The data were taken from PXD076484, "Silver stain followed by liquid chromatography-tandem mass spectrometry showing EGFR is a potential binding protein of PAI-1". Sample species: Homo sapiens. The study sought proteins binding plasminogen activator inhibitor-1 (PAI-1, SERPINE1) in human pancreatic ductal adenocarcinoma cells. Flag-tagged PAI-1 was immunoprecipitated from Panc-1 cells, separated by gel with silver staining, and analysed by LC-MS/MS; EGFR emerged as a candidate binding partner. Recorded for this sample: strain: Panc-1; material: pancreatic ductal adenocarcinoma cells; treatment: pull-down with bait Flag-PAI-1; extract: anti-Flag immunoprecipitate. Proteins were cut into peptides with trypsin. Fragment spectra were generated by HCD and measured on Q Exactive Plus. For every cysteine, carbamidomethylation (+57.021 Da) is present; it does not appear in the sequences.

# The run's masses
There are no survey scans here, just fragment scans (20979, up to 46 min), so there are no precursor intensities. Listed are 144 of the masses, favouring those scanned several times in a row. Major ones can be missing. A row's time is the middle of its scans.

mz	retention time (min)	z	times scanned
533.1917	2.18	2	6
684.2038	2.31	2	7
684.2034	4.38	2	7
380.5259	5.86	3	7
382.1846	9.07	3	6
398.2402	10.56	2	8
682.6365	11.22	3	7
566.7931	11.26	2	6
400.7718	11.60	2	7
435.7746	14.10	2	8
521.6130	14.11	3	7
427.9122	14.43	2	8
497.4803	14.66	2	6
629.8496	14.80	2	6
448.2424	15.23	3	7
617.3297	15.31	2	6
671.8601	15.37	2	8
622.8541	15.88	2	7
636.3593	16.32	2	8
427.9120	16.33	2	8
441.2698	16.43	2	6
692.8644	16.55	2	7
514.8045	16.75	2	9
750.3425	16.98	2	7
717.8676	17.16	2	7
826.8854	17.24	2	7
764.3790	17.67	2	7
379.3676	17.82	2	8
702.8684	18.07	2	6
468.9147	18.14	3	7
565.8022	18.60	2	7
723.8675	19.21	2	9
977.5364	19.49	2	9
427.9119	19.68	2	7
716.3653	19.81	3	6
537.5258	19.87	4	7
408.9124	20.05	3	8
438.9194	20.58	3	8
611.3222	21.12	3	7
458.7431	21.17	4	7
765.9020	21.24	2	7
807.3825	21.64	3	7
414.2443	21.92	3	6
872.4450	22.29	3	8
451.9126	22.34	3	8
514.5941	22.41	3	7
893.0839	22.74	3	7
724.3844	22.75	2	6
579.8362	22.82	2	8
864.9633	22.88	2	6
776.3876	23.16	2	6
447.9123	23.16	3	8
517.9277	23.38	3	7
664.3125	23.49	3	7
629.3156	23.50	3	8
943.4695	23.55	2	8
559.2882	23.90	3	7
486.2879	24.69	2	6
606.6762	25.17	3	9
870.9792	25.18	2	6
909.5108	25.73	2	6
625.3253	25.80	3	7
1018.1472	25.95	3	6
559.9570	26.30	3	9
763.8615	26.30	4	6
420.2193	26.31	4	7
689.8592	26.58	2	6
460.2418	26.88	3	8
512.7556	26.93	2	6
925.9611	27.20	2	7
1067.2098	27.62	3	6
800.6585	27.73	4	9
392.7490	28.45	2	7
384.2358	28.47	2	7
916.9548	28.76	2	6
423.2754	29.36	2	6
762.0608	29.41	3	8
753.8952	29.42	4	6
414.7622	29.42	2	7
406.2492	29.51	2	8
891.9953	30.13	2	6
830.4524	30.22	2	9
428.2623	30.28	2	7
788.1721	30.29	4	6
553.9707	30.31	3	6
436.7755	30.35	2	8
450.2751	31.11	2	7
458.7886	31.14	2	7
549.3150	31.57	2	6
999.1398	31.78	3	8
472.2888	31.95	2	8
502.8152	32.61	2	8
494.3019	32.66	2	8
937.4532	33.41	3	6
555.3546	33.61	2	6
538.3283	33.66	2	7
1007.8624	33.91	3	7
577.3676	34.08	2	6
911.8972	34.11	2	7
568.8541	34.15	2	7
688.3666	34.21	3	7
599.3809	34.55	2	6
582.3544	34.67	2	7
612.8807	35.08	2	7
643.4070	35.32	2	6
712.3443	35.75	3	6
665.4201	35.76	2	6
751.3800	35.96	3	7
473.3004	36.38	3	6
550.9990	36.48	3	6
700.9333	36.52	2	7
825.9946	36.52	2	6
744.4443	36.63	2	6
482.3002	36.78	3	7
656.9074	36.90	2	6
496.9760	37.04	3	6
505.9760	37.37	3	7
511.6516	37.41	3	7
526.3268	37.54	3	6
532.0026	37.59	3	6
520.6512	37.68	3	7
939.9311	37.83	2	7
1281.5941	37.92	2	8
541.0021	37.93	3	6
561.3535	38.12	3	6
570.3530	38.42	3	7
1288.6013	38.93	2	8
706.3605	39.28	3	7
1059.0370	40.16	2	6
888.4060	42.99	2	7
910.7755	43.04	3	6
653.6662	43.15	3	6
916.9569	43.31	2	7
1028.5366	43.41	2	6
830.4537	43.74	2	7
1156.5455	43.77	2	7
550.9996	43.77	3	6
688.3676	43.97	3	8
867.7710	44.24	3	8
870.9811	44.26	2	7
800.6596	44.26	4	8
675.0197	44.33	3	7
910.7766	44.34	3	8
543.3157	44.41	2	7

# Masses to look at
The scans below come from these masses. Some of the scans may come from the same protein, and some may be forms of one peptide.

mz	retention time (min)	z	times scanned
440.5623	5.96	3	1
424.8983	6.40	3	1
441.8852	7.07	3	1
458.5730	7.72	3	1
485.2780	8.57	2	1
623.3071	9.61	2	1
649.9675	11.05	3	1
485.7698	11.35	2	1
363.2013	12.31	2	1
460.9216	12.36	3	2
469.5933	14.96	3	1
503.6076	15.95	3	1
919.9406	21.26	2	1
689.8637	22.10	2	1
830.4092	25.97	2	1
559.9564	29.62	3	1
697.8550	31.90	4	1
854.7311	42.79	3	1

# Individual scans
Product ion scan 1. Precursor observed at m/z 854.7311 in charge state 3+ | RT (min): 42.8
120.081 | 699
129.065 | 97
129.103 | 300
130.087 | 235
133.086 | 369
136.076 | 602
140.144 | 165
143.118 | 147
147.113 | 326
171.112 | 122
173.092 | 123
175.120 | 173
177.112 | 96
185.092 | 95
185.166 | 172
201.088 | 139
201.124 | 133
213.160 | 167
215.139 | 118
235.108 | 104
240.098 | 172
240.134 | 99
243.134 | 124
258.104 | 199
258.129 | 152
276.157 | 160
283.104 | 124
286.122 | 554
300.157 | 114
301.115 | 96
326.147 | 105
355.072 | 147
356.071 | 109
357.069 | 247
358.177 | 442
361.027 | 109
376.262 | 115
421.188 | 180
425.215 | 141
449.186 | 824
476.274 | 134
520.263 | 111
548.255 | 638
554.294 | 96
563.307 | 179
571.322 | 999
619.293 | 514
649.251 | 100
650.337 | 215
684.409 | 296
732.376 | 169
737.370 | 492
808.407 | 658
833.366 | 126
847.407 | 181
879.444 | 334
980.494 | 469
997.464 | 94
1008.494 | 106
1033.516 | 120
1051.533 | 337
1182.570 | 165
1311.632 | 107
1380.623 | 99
Peak labels: no assignments
Proposed sequence: unidentified

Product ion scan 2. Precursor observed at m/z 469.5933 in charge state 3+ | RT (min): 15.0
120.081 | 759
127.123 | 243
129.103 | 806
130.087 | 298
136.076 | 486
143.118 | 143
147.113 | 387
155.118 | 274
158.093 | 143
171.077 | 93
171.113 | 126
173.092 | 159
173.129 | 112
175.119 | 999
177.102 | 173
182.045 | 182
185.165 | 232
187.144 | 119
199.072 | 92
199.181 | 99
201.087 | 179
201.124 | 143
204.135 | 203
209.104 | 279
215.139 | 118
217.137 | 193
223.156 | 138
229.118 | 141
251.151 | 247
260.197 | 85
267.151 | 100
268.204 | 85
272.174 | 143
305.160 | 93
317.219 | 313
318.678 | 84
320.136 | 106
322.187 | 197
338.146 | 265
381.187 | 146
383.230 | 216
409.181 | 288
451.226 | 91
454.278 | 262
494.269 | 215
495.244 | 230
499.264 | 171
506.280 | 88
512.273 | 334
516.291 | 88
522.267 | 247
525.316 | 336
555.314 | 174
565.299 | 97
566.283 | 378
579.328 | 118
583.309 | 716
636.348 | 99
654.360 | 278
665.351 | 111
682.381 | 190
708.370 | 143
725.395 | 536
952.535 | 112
Peak labels: 147.113 is y1 | 204.135 is y2 | 317.219 is y3 | 454.278 is y4 | 525.316 is y5 | 654.360 is y6 | 725.395 is y7 | 155.118 is b1 | 268.204 is b2 | 383.230 is b3 | 512.273 is b4 | 583.309 is b5 | 682.381 is b6 | 129.103 is y1-H2O | 130.087 is y1-NH3 | 636.348 is y6-H2O | 318.678 is y6-H2O²⁺ | 708.370 is y7-NH3 | 495.244 is b4-NH3 | 565.299 is b5-H2O | 566.283 is b5-NH3 | 665.351 is b6-NH3 | 127.123 is a1 | 555.314 is a5 | 143.118 is int(AV-CO) | 171.113 is int(AV) | 173.092 is int(EA-CO) | 201.087 is int(EA) | 201.124 is int(LD-CO) | 209.104 is int(AH) | 223.156 is int(HL-CO) | 229.118 is int(LD) | 251.151 is int(HL) | 320.136 is int(EAH-H2O) | 322.187 is int(AHL) | 338.146 is int(EAH) | 409.181 is int(AEAH)
Proposed sequence: [Delta:H(2)C(2)]-KLDEAVAEAHLGK (90%)
Source protein: Adenosylhomocysteinase (AHCY, P23526)

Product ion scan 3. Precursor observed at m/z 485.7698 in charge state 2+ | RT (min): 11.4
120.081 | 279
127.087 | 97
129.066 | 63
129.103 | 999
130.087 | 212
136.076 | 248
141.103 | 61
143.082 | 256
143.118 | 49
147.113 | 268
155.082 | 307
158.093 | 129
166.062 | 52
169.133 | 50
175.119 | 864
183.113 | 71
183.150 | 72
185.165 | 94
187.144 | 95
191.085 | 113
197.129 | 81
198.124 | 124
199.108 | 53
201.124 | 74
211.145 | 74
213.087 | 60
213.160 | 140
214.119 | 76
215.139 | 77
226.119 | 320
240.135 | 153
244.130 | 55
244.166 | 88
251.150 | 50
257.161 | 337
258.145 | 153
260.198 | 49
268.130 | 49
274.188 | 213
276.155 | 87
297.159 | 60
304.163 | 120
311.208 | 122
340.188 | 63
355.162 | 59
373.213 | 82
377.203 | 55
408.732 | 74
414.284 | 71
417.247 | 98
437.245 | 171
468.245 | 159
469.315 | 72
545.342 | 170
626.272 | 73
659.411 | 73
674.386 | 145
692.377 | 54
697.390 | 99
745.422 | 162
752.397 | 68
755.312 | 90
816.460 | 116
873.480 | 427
Peak labels: 175.119 is y1 | 304.163 is y2 | 417.247 is y3 | 545.342 is y4 | 674.386 is y5 | 745.422 is y6 | 373.213 is y6²⁺ | 816.460 is y7 | 408.732 is y7²⁺ | 873.480 is y8 | 437.245 is y8²⁺ | 155.082 is b2 | 226.119 is b3 | 297.159 is b4 | 158.093 is y1-NH3 | 127.087 is a2 | 198.124 is a3
Proposed sequence: PGAAEKIER (99%)
Source protein: Septin-2 (SEPTIN2, Q15019)

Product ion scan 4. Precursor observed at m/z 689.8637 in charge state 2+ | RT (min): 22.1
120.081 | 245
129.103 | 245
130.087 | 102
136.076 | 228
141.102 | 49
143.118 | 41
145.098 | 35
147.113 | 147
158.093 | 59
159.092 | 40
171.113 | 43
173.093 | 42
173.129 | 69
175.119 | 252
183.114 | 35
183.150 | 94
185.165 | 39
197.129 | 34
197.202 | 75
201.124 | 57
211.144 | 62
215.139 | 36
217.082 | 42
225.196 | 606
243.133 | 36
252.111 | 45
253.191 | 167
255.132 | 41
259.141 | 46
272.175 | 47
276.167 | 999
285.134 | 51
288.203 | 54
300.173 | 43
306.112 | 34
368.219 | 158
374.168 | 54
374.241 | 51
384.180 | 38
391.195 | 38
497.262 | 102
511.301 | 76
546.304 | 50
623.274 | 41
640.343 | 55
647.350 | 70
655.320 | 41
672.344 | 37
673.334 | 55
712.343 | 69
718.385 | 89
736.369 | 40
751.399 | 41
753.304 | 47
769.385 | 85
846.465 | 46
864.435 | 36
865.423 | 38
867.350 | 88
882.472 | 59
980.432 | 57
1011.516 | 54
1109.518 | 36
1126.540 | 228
Peak labels: 147.113 is y1 | 374.241 is y3 | 511.301 is y4 | 640.343 is y5 | 769.385 is y6 | 882.472 is y7 | 1011.516 is y8 | 1126.540 is y9 | 253.191 is b2 | 368.219 is b3 | 497.262 is b4 | 129.103 is y1-H2O | 130.087 is y1-NH3 | 1109.518 is y9-NH3 | 225.196 is a2
Proposed sequence: [Delta:H(2)C(2)]-ILDEIEEHNIK (75%)
Source protein: Septin-2 (SEPTIN2, Q15019), if the peptide is right

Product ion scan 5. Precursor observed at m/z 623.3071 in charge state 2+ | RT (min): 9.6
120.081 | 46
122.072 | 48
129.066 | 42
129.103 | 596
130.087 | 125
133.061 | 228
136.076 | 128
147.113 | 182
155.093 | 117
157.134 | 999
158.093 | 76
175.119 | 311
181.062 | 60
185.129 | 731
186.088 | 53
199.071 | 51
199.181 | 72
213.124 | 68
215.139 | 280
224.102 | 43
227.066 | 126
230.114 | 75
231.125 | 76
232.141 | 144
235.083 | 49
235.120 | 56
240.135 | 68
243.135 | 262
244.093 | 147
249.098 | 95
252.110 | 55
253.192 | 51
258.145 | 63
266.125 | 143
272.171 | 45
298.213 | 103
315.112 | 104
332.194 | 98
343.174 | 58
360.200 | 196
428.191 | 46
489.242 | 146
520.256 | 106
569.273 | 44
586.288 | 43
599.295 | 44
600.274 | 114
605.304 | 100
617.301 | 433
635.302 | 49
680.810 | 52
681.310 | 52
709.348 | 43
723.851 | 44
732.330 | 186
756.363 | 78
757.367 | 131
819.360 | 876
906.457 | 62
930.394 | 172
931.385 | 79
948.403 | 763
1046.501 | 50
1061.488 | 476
Peak labels: 175.119 is y1 | 232.141 is y2 | 360.200 is y3 | 489.242 is y4 | 617.301 is y5 | 732.330 is y6 | 819.360 is y7 | 948.403 is y8 | 1061.488 is y9 | 185.129 is b2 | 298.213 is b3 | 757.367 is b7 | 158.093 is y1-NH3 | 343.174 is y3-NH3 | 599.295 is y5-H2O | 600.274 is y5-NH3 | 930.394 is y8-H2O | 931.385 is y8-NH3 | 157.134 is a2 | 186.088 is int(QG) | 215.139 is int(IE-CO) | 243.135 is int(IE) | 244.093 is int(DQ)
Proposed sequence: AIIESDQEQGR (99%)
Source protein: Secernin-1 (SCRN1, Q12765)

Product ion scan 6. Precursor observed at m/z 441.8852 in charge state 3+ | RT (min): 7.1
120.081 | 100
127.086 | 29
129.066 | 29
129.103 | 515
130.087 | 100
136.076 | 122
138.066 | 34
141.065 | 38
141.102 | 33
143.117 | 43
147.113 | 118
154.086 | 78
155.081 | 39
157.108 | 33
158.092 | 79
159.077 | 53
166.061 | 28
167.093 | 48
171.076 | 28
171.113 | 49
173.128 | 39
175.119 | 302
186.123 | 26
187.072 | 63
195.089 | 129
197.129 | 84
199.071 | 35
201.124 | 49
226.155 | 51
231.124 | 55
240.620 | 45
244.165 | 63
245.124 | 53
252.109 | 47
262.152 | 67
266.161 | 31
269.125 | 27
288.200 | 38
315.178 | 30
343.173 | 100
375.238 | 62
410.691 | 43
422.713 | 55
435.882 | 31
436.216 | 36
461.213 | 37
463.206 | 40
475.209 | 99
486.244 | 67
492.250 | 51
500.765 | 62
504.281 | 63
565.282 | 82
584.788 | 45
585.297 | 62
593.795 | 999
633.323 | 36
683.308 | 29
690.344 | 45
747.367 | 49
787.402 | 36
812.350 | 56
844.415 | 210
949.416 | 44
Peak labels: 175.119 is y1 | 262.152 is y2 | 375.238 is y3 | 504.281 is y4 | 633.323 is y5 | 690.344 is y6 | 747.367 is y7 | 844.415 is y8 | 422.713 is y8²⁺ | 500.765 is y9²⁺ | 565.282 is y10²⁺ | 593.795 is y11²⁺ | 195.089 is b2 | 240.620 is b4²⁺ | 410.691 is b8²⁺ | 949.416 is b9 | 475.209 is b9²⁺ | 157.108 is y1-H2O | 158.092 is y1-NH3 | 245.124 is y2-NH3 | 492.250 is y9-NH3²⁺ | 584.788 is y11-H2O²⁺ | 463.206 is b4-NH3 | 167.093 is a2 | 435.882 is parent-H2O³⁺ | 436.216 is parent-NH3³⁺ | 127.086 is int(PG-CO) | 155.081 is int(PG) | 159.077 is int(GE-CO) | 173.128 is int(LS-CO) | 187.072 is int(GE) | 201.124 is int(LS) | 343.173 is int(GER)
Proposed sequence: HGERPGGEELSR (99%)
Source protein: rRNA methyltransferase 1, mitochondrial (MRM1, Q6IN84)

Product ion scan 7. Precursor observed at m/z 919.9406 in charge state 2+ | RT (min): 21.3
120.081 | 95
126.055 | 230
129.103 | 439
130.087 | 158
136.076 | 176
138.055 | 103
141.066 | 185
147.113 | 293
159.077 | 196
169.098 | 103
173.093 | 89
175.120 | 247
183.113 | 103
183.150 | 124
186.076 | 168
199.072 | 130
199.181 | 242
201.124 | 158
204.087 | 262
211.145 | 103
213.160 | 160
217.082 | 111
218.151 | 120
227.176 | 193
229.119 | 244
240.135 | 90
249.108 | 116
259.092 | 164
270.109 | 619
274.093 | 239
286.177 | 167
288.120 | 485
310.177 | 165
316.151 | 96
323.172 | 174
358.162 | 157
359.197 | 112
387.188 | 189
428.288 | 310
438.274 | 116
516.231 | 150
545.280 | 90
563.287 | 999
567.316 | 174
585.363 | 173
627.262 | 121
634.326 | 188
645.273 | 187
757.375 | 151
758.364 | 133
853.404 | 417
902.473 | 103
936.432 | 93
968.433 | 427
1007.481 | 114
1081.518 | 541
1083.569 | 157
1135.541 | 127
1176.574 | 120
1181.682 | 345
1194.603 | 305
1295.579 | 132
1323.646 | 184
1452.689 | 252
Peak labels: 147.113 is y1 | 310.177 is y2 | 438.274 is y3 | 567.316 is y4 | 853.404 is y7 | 968.433 is y8 | 1081.518 is y9 | 1194.603 is y10 | 1323.646 is y11 | 1452.689 is y12 | 159.077 is b2 | 288.120 is b3 | 387.188 is b4 | 516.231 is b5 | 645.273 is b6 | 758.364 is b7 | 129.103 is y1-H2O | 130.087 is y1-NH3 | 141.066 is b2-H2O | 270.109 is b3-H2O | 627.262 is b6-H2O | 199.072 is int(SE-H2O) | 199.181 is int(IL-CO) | 201.124 is int(EV-CO) | 217.082 is int(SE) | 227.176 is int(IL) | 229.119 is int(EV) | 259.092 is int(EE) | 316.151 is int(SEV) | 358.162 is int(EVE) | 136.076 is immonium Y
Proposed sequence: ASEVEEILDGNDEKYK (99%)
Source protein: SWI/SNF-related matrix-associated actin-dependent regulator of chromatin subfamily B member 1 (SMARCB1, Q12824)

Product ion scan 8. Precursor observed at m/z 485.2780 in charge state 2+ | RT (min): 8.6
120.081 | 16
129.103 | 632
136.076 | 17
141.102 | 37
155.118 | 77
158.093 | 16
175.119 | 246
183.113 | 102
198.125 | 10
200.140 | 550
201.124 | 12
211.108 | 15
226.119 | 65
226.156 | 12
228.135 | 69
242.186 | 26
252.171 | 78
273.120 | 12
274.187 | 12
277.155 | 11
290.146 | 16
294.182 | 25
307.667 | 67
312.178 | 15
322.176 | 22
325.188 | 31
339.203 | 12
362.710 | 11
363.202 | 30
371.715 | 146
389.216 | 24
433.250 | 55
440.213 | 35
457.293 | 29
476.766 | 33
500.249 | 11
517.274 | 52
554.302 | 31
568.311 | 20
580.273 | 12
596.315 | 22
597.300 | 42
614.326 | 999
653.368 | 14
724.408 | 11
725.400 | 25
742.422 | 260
Peak labels: 175.119 is y1 | 290.146 is y2 | 389.216 is y3 | 517.274 is y4 | 614.326 is y5 | 307.667 is y5²⁺ | 742.422 is y6 | 371.715 is y6²⁺ | 228.135 is b2 | 158.093 is y1-NH3 | 273.120 is y2-NH3 | 500.249 is y4-NH3 | 596.315 is y5-H2O | 597.300 is y5-NH3 | 724.408 is y6-H2O | 725.400 is y6-NH3 | 362.710 is y6-H2O²⁺ | 363.202 is y6-NH3²⁺ | 211.108 is b2-NH3 | 339.203 is b3-NH3 | 200.140 is a2 | 476.766 is parent-NH3²⁺ | 198.125 is int(PQ-CO) | 226.119 is int(PQ) | 226.156 is int(KP) | 242.186 is int(IK) | 325.188 is int(PQV) | 440.213 is int(PQVD)
Proposed sequence: NIKPQVDR (99%)
Source protein: Adenosylhomocysteinase (AHCY, P23526)

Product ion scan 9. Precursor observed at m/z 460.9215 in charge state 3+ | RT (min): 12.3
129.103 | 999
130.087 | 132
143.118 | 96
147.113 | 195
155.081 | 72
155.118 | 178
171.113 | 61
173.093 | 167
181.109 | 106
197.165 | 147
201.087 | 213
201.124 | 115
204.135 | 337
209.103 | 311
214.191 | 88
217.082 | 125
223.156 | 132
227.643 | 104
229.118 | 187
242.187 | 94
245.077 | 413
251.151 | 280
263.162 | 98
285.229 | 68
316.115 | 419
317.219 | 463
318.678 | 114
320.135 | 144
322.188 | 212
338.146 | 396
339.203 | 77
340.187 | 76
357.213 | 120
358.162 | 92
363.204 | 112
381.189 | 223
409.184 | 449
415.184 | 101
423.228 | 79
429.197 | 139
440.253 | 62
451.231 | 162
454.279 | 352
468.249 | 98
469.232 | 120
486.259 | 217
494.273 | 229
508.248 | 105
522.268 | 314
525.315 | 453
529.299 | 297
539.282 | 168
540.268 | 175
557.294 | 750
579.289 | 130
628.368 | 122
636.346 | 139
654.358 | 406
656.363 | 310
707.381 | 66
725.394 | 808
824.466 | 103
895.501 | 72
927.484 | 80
Against scan 2, this peptide measures about 26.02 Da lighter. Recurring here: that scan's y1, y2, y3, y4, y5, y6 and y7. Moved by the same mass: scan 2's b2 to 242.187, b3 to 357.213, b4 to 486.259, b5 to 557.294, b6 to 656.363.
Peak labels: 147.113 is y1 | 204.135 is y2 | 317.219 is y3 | 454.279 is y4 | 227.643 is y4²⁺ | 525.315 is y5 | 263.162 is y5²⁺ | 654.358 is y6 | 725.394 is y7 | 363.204 is y7²⁺ | 824.466 is y8 | 895.501 is y9 | 242.187 is b2 | 357.213 is b3 | 486.259 is b4 | 557.294 is b5 | 656.363 is b6 | 927.484 is b9 | 129.103 is y1-H2O | 130.087 is y1-NH3 | 636.346 is y6-H2O | 318.678 is y6-H2O²⁺ | 707.381 is y7-H2O | 339.203 is b3-H2O | 340.187 is b3-NH3 | 468.249 is b4-H2O | 469.232 is b4-NH3 | 539.282 is b5-H2O | 540.268 is b5-NH3 | 214.191 is a2 | 529.299 is a5 | 628.368 is a6 | 143.118 is int(AV-CO) | 171.113 is int(AV) | 173.093 is int(EA-CO) | 181.109 is int(AH-CO) | 201.087 is int(EA) | 201.124 is int(LD-CO) | 209.103 is int(AH) | 217.082 is int(DE-CO) | 223.156 is int(HL-CO) | 229.118 is int(LD) | 245.077 is int(DE) | 251.151 is int(HL) | 316.115 is int(DEA) | 320.135 is int(EAH-H2O) | 322.188 is int(AHL) | 338.146 is int(EAH) | 358.162 is int(LDE) | 409.184 is int(AEAH) | 415.184 is int(DEAV) | 429.197 is int(LDEA) | 451.231 is int(EAHL)
Proposed sequence: KLDEAVAEAHLGK (99%)
Source protein: Adenosylhomocysteinase (AHCY, P23526)

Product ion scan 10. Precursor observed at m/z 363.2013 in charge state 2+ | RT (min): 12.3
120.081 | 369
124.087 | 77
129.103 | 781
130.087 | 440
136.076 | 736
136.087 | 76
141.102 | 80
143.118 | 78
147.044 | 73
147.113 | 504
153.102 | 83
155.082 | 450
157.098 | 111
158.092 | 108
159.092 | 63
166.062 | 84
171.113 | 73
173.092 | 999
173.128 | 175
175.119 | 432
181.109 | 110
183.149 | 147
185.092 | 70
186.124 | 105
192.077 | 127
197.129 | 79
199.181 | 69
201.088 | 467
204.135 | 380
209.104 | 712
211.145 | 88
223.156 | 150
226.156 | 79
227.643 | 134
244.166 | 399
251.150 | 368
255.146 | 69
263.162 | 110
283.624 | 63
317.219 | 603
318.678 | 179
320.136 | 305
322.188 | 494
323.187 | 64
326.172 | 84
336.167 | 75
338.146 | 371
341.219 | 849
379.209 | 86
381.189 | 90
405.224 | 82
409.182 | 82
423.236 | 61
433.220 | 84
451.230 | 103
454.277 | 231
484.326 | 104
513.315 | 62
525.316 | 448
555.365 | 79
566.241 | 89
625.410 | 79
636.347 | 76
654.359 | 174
Compared with scan 9, this peptide measures about 655.35 Da lighter. Shared peaks include scan 9's y1, y2, y3, y4, y4²⁺, y5, y5²⁺ and y6.
Peak labels: 147.113 is y1 | 204.135 is y2 | 317.219 is y3 | 454.277 is y4 | 227.643 is y4²⁺ | 525.316 is y5 | 263.162 is y5²⁺ | 654.359 is y6 | 201.088 is b2 | 409.182 is b4 | 129.103 is y1-H2O | 130.087 is y1-NH3 | 186.124 is y2-H2O | 636.347 is y6-H2O | 318.678 is y6-H2O²⁺ | 173.092 is a2 | 381.189 is a4 | 320.136 is int(EAH-H2O) | 322.188 is int(AHL) | 338.146 is int(EAH) | 379.209 is int(AHLG) | 451.230 is int(EAHL)
Proposed sequence: AEAHLGK (99%)
Source protein: Adenosylhomocysteinase (AHCY, P23526)

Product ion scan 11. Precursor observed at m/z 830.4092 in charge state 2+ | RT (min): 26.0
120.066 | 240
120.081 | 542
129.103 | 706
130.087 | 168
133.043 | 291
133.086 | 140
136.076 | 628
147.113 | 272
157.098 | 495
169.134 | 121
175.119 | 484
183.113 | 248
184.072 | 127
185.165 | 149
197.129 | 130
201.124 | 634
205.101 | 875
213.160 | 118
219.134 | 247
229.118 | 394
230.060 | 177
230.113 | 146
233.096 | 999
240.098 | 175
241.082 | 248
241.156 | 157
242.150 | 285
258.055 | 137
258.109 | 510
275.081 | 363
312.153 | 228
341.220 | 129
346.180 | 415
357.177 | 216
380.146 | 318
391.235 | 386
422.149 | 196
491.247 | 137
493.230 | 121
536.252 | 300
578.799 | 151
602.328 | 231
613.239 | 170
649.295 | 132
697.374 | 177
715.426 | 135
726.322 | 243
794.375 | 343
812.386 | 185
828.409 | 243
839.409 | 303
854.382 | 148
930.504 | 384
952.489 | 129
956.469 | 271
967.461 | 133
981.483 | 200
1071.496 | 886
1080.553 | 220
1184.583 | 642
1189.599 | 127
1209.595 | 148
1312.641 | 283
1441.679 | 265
Peak labels: 120.066 is y1 | 219.134 is y2 | 233.096 is b2 | 346.180 is b3 | 697.374 is b6 | 828.409 is b7 | 956.469 is b8 | 1071.496 is b9 | 536.252 is b9²⁺ | 1184.583 is b10 | 1312.641 is b11 | 1441.679 is b12 | 201.124 is y2-H2O | 205.101 is a2 | 357.177 is int(QDL)
Proposed sequence: TMLITHMQDLQEVT (99%)
Source protein: Septin-2 (SEPTIN2, Q15019)

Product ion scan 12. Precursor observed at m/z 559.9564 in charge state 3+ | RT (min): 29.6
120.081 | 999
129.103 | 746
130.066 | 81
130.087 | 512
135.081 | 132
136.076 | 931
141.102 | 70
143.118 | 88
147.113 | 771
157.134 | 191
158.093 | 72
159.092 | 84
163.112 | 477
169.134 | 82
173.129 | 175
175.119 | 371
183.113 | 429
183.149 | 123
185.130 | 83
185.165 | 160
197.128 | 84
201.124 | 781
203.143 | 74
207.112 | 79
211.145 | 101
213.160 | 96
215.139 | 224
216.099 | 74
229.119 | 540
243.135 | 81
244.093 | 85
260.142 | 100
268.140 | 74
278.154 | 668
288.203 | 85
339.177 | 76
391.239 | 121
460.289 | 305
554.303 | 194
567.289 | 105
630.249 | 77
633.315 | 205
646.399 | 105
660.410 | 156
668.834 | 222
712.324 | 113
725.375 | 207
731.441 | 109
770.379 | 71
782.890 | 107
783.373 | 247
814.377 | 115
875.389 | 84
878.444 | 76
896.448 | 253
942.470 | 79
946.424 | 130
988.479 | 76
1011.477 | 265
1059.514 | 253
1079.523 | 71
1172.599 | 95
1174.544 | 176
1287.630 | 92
Peak labels: 175.119 is y1 | 288.203 is y2 | 668.834 is y12²⁺ | 782.890 is y14²⁺ | 875.389 is b8 | 158.093 is y1-NH3
Proposed sequence: LLDMGETDLM[Oxidation]LAALR (75%); LLDM[Oxidation]GETDLMLAALR (10%)
Source protein: Protein unc-45 homolog A (UNC45A, Q9H3U1)

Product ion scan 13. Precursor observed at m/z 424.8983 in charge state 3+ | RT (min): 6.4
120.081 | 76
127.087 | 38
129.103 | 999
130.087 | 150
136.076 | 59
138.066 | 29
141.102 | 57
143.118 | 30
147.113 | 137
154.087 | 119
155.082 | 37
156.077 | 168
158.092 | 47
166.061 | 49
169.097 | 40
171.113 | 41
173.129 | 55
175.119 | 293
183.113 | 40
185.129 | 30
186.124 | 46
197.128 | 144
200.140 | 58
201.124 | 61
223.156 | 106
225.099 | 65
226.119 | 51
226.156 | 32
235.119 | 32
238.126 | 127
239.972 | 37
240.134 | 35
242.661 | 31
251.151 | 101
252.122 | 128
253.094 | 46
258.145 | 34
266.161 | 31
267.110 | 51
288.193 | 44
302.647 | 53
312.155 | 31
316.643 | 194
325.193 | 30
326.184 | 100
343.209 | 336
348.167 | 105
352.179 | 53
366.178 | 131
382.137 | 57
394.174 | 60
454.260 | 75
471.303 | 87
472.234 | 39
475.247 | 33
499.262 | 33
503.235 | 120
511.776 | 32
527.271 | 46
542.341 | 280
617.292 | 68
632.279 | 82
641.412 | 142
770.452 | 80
Peak labels: 175.119 is y1 | 343.209 is y3 | 471.303 is y4 | 542.341 is y5 | 641.412 is y6 | 770.452 is y7 | 454.260 is y8²⁺ | 511.776 is y9²⁺ | 251.151 is b2 | 366.178 is b3 | 503.235 is b4 | 252.122 is b4²⁺ | 632.279 is b5 | 316.643 is b5²⁺ | 158.092 is y1-NH3 | 326.184 is y3-NH3 | 348.167 is b3-H2O | 223.156 is a2 | 141.102 is int(PA-CO) | 143.118 is int(VA-CO) | 169.097 is int(PA) | 171.113 is int(VA) | 200.140 is int(AK) | 225.099 is int(DH-CO) | 226.156 is int(KP) | 253.094 is int(DH) | 267.110 is int(HE) | 382.137 is int(DHE)
Proposed sequence: HLDHEVAKPAR (99%)
Source protein: Angiopoietin-related protein 4 (ANGPTL4, Q9BY76)

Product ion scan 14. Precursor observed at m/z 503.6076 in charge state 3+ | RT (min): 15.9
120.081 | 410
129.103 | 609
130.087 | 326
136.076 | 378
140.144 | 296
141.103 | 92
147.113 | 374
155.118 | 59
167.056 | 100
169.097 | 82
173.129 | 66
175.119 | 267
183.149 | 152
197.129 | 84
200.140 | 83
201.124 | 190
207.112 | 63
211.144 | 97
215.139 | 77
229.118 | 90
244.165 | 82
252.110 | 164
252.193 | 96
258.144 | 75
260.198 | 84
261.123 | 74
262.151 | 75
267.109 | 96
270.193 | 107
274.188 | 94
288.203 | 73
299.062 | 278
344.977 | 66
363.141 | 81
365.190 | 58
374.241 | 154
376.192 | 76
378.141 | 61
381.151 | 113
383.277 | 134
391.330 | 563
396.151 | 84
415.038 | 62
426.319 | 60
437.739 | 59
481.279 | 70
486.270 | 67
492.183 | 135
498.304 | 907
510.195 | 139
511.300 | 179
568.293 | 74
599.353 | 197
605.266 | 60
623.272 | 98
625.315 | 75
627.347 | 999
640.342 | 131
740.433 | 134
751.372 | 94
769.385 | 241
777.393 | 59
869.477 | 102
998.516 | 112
Peak labels: 147.113 is y1 | 260.198 is y2 | 374.241 is y3 | 511.300 is y4 | 640.342 is y5 | 769.385 is y6 | 270.193 is b2 | 383.277 is b3 | 498.304 is b4 | 627.347 is b5 | 740.433 is b6 | 869.477 is b7 | 998.516 is b8 | 568.293 is b9²⁺ | 625.315 is b10²⁺ | 129.103 is y1-H2O | 130.087 is y1-NH3 | 751.372 is y6-H2O | 376.192 is y6-H2O²⁺ | 481.279 is b4-NH3 | 599.353 is a5 | 201.124 is int(LD-CO) | 229.118 is int(LD) | 252.110 is int(HN) | 267.109 is int(EH) | 363.141 is int(EHN-H2O) | 378.141 is int(EEH-H2O) | 381.151 is int(EHN) | 396.151 is int(EEH) | 510.195 is int(EEHN)
Proposed sequence: RILDEIEEHNIK (99%)
Source protein: Septin-2 (SEPTIN2, Q15019)

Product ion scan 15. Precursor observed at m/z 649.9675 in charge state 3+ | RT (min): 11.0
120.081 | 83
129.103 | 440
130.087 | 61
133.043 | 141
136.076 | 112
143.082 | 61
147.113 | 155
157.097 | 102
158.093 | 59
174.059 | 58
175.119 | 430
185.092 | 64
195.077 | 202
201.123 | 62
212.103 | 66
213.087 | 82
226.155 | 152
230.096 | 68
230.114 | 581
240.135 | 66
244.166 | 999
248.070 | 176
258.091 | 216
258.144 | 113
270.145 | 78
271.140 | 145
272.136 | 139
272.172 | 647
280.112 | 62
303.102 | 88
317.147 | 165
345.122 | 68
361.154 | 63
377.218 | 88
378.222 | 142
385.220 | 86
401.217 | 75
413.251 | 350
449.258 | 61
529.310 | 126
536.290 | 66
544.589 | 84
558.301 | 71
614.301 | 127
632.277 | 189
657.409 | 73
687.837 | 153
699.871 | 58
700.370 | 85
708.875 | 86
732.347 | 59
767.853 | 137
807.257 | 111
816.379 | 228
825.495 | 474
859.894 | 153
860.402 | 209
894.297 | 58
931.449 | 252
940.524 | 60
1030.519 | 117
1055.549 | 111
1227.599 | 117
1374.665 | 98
Peak labels: 175.119 is y1 | 272.172 is y2 | 401.217 is y3 | 529.310 is y4 | 657.409 is y5 | 825.495 is y7 | 413.251 is y7²⁺ | 940.524 is y8 | 1055.549 is y9 | 1227.599 is y11 | 614.301 is y11²⁺ | 1374.665 is y12 | 687.837 is y12²⁺ | 767.853 is y13²⁺ | 816.379 is y14²⁺ | 544.589 is y14³⁺ | 859.894 is y15²⁺ | 230.114 is b2 | 317.147 is b3 | 158.093 is y1-NH3 | 212.103 is b2-H2O | 213.087 is b2-NH3 | 157.097 is int(SP-CO) | 185.092 is int(SP) | 230.096 is int(PC-CO) | 240.135 is int(KE-H2O) | 258.091 is int(PC) | 258.144 is int(KE) | 345.122 is int(SPC) | 120.081 is immonium F | 133.043 is immonium C(cam) | 860.402 is y15²⁺ 13C
Proposed sequence: TQSPCFGDDDPAKKEPR (99%)
Source protein: Secernin-1 (SCRN1, Q12765)

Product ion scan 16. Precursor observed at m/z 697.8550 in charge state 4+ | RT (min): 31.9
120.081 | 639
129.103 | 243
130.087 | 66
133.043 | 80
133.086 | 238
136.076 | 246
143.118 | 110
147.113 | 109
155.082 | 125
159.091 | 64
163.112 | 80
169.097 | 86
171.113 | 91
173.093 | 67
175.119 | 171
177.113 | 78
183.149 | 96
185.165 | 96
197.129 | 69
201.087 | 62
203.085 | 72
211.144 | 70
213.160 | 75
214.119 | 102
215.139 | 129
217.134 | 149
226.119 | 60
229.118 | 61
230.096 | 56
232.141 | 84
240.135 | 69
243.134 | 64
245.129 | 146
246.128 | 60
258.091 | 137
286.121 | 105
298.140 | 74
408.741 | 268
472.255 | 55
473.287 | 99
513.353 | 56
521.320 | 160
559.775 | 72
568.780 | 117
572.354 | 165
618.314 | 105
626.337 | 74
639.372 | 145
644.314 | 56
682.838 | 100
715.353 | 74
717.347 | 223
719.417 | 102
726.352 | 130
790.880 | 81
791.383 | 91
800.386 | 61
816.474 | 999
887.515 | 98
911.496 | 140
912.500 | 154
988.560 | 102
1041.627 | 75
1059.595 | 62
Peak labels: 175.119 is y1 | 232.141 is y2 | 473.287 is y4 | 572.354 is y5 | 719.417 is y6 | 816.474 is y7 | 408.741 is y7²⁺ | 887.515 is y8 | 988.560 is y9 | 1059.595 is y10 | 243.134 is b2 | 568.780 is b11²⁺ | 618.314 is b12²⁺ | 682.838 is b13²⁺ | 726.352 is b14²⁺ | 559.775 is b11-H2O²⁺ | 717.347 is b14-H2O²⁺ | 790.880 is b15-H2O²⁺ | 215.139 is a2 | 143.118 is int(IG-CO) | 155.082 is int(AT-H2O) | 169.097 is int(AP) | 171.113 is int(IG) | 173.093 is int(AT) | 203.085 is int(AM) | 217.134 is int(PF-CO) | 229.118 is int(VE) | 245.129 is int(PF) | 472.255 is int(PFVQ) | 120.081 is immonium F | 791.383 is b15-H2O²⁺ 13C
Proposed sequence: EIGHKNPSAMAVESFMATAPFVQIGR (99%)
Source protein: Transmembrane protein 43 (TMEM43, Q9BTV4)

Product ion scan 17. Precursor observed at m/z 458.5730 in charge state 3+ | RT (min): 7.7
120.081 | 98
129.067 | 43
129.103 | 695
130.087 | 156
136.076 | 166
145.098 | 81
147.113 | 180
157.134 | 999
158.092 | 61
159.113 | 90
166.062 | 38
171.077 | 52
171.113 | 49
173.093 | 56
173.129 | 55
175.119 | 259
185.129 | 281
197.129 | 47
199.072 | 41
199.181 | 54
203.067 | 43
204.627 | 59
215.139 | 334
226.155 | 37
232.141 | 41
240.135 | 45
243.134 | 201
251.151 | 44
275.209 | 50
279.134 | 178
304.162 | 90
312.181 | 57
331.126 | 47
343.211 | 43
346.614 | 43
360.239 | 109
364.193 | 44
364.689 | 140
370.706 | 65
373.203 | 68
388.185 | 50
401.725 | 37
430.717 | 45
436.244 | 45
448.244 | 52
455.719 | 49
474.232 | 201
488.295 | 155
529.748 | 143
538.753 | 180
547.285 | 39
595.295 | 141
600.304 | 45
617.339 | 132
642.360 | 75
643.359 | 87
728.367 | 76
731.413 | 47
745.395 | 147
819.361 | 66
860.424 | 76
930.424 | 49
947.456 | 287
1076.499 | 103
Compared with scan 5, this peptide measures about 128.10 Da heavier. Recurring here: scan 5's b2. Shifted by that mass: scan 5's y2 to 360.239 (y3 here), y3 to 488.295 (y4 here), y4 to 617.339 (y5 here), y5 to 745.395 (y6 here), y6 to 860.424 (y7 here).
Peak labels: 147.113 is y1 | 360.239 is y3 | 488.295 is y4 | 617.339 is y5 | 745.395 is y6 | 373.203 is y6²⁺ | 860.424 is y7 | 430.717 is y7²⁺ | 947.456 is y8 | 474.232 is y8²⁺ | 1076.499 is y9 | 538.753 is y9²⁺ | 595.295 is y10²⁺ | 185.129 is b2 | 129.103 is y1-H2O | 130.087 is y1-NH3 | 343.211 is y3-NH3 | 728.367 is y6-NH3 | 364.193 is y6-H2O²⁺ | 364.689 is y6-NH3²⁺ | 930.424 is y8-NH3 | 529.748 is y9-H2O²⁺ | 157.134 is a2 | 203.067 is int(SD) | 215.139 is int(IE-CO) | 243.134 is int(IE) | 331.126 is int(SDQ)
Proposed sequence: AIIESDQEQGRK (99%)
Source protein: Secernin-1 (SCRN1, Q12765)

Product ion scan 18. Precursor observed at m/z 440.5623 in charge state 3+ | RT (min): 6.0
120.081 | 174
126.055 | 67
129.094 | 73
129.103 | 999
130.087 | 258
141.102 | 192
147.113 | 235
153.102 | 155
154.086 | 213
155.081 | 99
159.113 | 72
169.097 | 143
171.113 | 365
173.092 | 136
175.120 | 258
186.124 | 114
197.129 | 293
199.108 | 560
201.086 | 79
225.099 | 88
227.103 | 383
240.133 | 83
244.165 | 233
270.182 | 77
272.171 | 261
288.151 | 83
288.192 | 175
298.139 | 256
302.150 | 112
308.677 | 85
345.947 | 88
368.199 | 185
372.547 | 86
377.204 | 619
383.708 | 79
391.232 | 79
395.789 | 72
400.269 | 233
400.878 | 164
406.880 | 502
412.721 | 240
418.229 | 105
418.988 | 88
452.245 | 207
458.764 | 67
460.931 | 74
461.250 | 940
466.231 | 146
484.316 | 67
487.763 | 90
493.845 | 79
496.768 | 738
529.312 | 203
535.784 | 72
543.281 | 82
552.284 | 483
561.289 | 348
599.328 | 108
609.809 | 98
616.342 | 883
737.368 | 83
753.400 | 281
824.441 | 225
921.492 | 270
Peak labels: 175.120 is y1 | 272.171 is y2 | 400.269 is y3 | 529.312 is y4 | 616.342 is y5 | 308.677 is y5²⁺ | 753.400 is y6 | 377.204 is y6²⁺ | 824.441 is y7 | 412.721 is y7²⁺ | 921.492 is y8 | 461.250 is y8²⁺ | 496.768 is y9²⁺ | 561.289 is y10²⁺ | 609.809 is y11²⁺ | 406.880 is y11³⁺ | 199.108 is b2 | 368.199 is y6-H2O²⁺ | 452.245 is y8-H2O²⁺ | 487.763 is y9-H2O²⁺ | 552.284 is y10-H2O²⁺ | 171.113 is a2 | 141.102 is int(AP-CO) | 169.097 is int(AP) | 173.092 is int(EA-CO) | 201.086 is int(EA) | 225.099 is int(HS) | 227.103 is int(PE) | 240.133 is int(APA) | 298.139 is int(PEA) | 466.231 is int(PEAPA)
Proposed sequence: TPEAPAHSEKPR (99%)
Source protein: SPATS2-like protein (SPATS2L, Q9NUQ6)

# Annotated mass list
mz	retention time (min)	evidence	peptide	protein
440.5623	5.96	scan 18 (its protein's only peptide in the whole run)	TPEAPAHSEKPR	SPATS2L (rests on one peptide)
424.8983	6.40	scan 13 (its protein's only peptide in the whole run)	HLDHEVAKPAR	ANGPTL4 (rests on one peptide)
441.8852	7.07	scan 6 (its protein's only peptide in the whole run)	HGERPGGEELSR	MRM1 (rests on one peptide)
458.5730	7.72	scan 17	AIIESDQEQGRK	SCRN1
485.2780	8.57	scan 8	NIKPQVDR	AHCY
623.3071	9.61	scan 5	AIIESDQEQGR	SCRN1
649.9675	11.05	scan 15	TQSPCFGDDDPAKKEPR	SCRN1
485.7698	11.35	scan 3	PGAAEKIER	SEPTIN2
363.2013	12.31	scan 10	AEAHLGK	AHCY
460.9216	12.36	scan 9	KLDEAVAEAHLGK	AHCY
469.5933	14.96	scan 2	[Delta:H(2)C(2)]-KLDEAVAEAHLGK	AHCY
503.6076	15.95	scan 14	RILDEIEEHNIK	SEPTIN2
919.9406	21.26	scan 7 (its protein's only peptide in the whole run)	ASEVEEILDGNDEKYK	SMARCB1 (rests on one peptide)
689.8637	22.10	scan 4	[Delta:H(2)C(2)]-ILDEIEEHNIK (uncertain)	SEPTIN2, if the peptide is right
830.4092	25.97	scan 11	TMLITHMQDLQEVT	SEPTIN2
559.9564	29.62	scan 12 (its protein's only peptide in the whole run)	LLDMGETDLM[Oxidation]LAALR (site uncertain)	UNC45A (rests on one peptide)
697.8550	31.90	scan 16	EIGHKNPSAMAVESFMATAPFVQIGR	TMEM43
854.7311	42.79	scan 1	unknown	-

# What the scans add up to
- Scans 2, 8, 9 and 10: 3 peptides of Adenosylhomocysteinase (AHCY, P23526). These scans cover residues 320-327 and 389-401 of its 432 residues.
- Scans 3, 11 and 14: 3 peptides of Septin-2 (SEPTIN2, Q15019). These scans cover residues 69-77, 198-209 and 278-291 of its 361 residues. Scan 4 may belong here too.
- Scans 5, 15 and 17: 3 peptides of Secernin-1 (SCRN1, Q12765). These scans cover residues 320-336 and 356-367 of its 414 residues.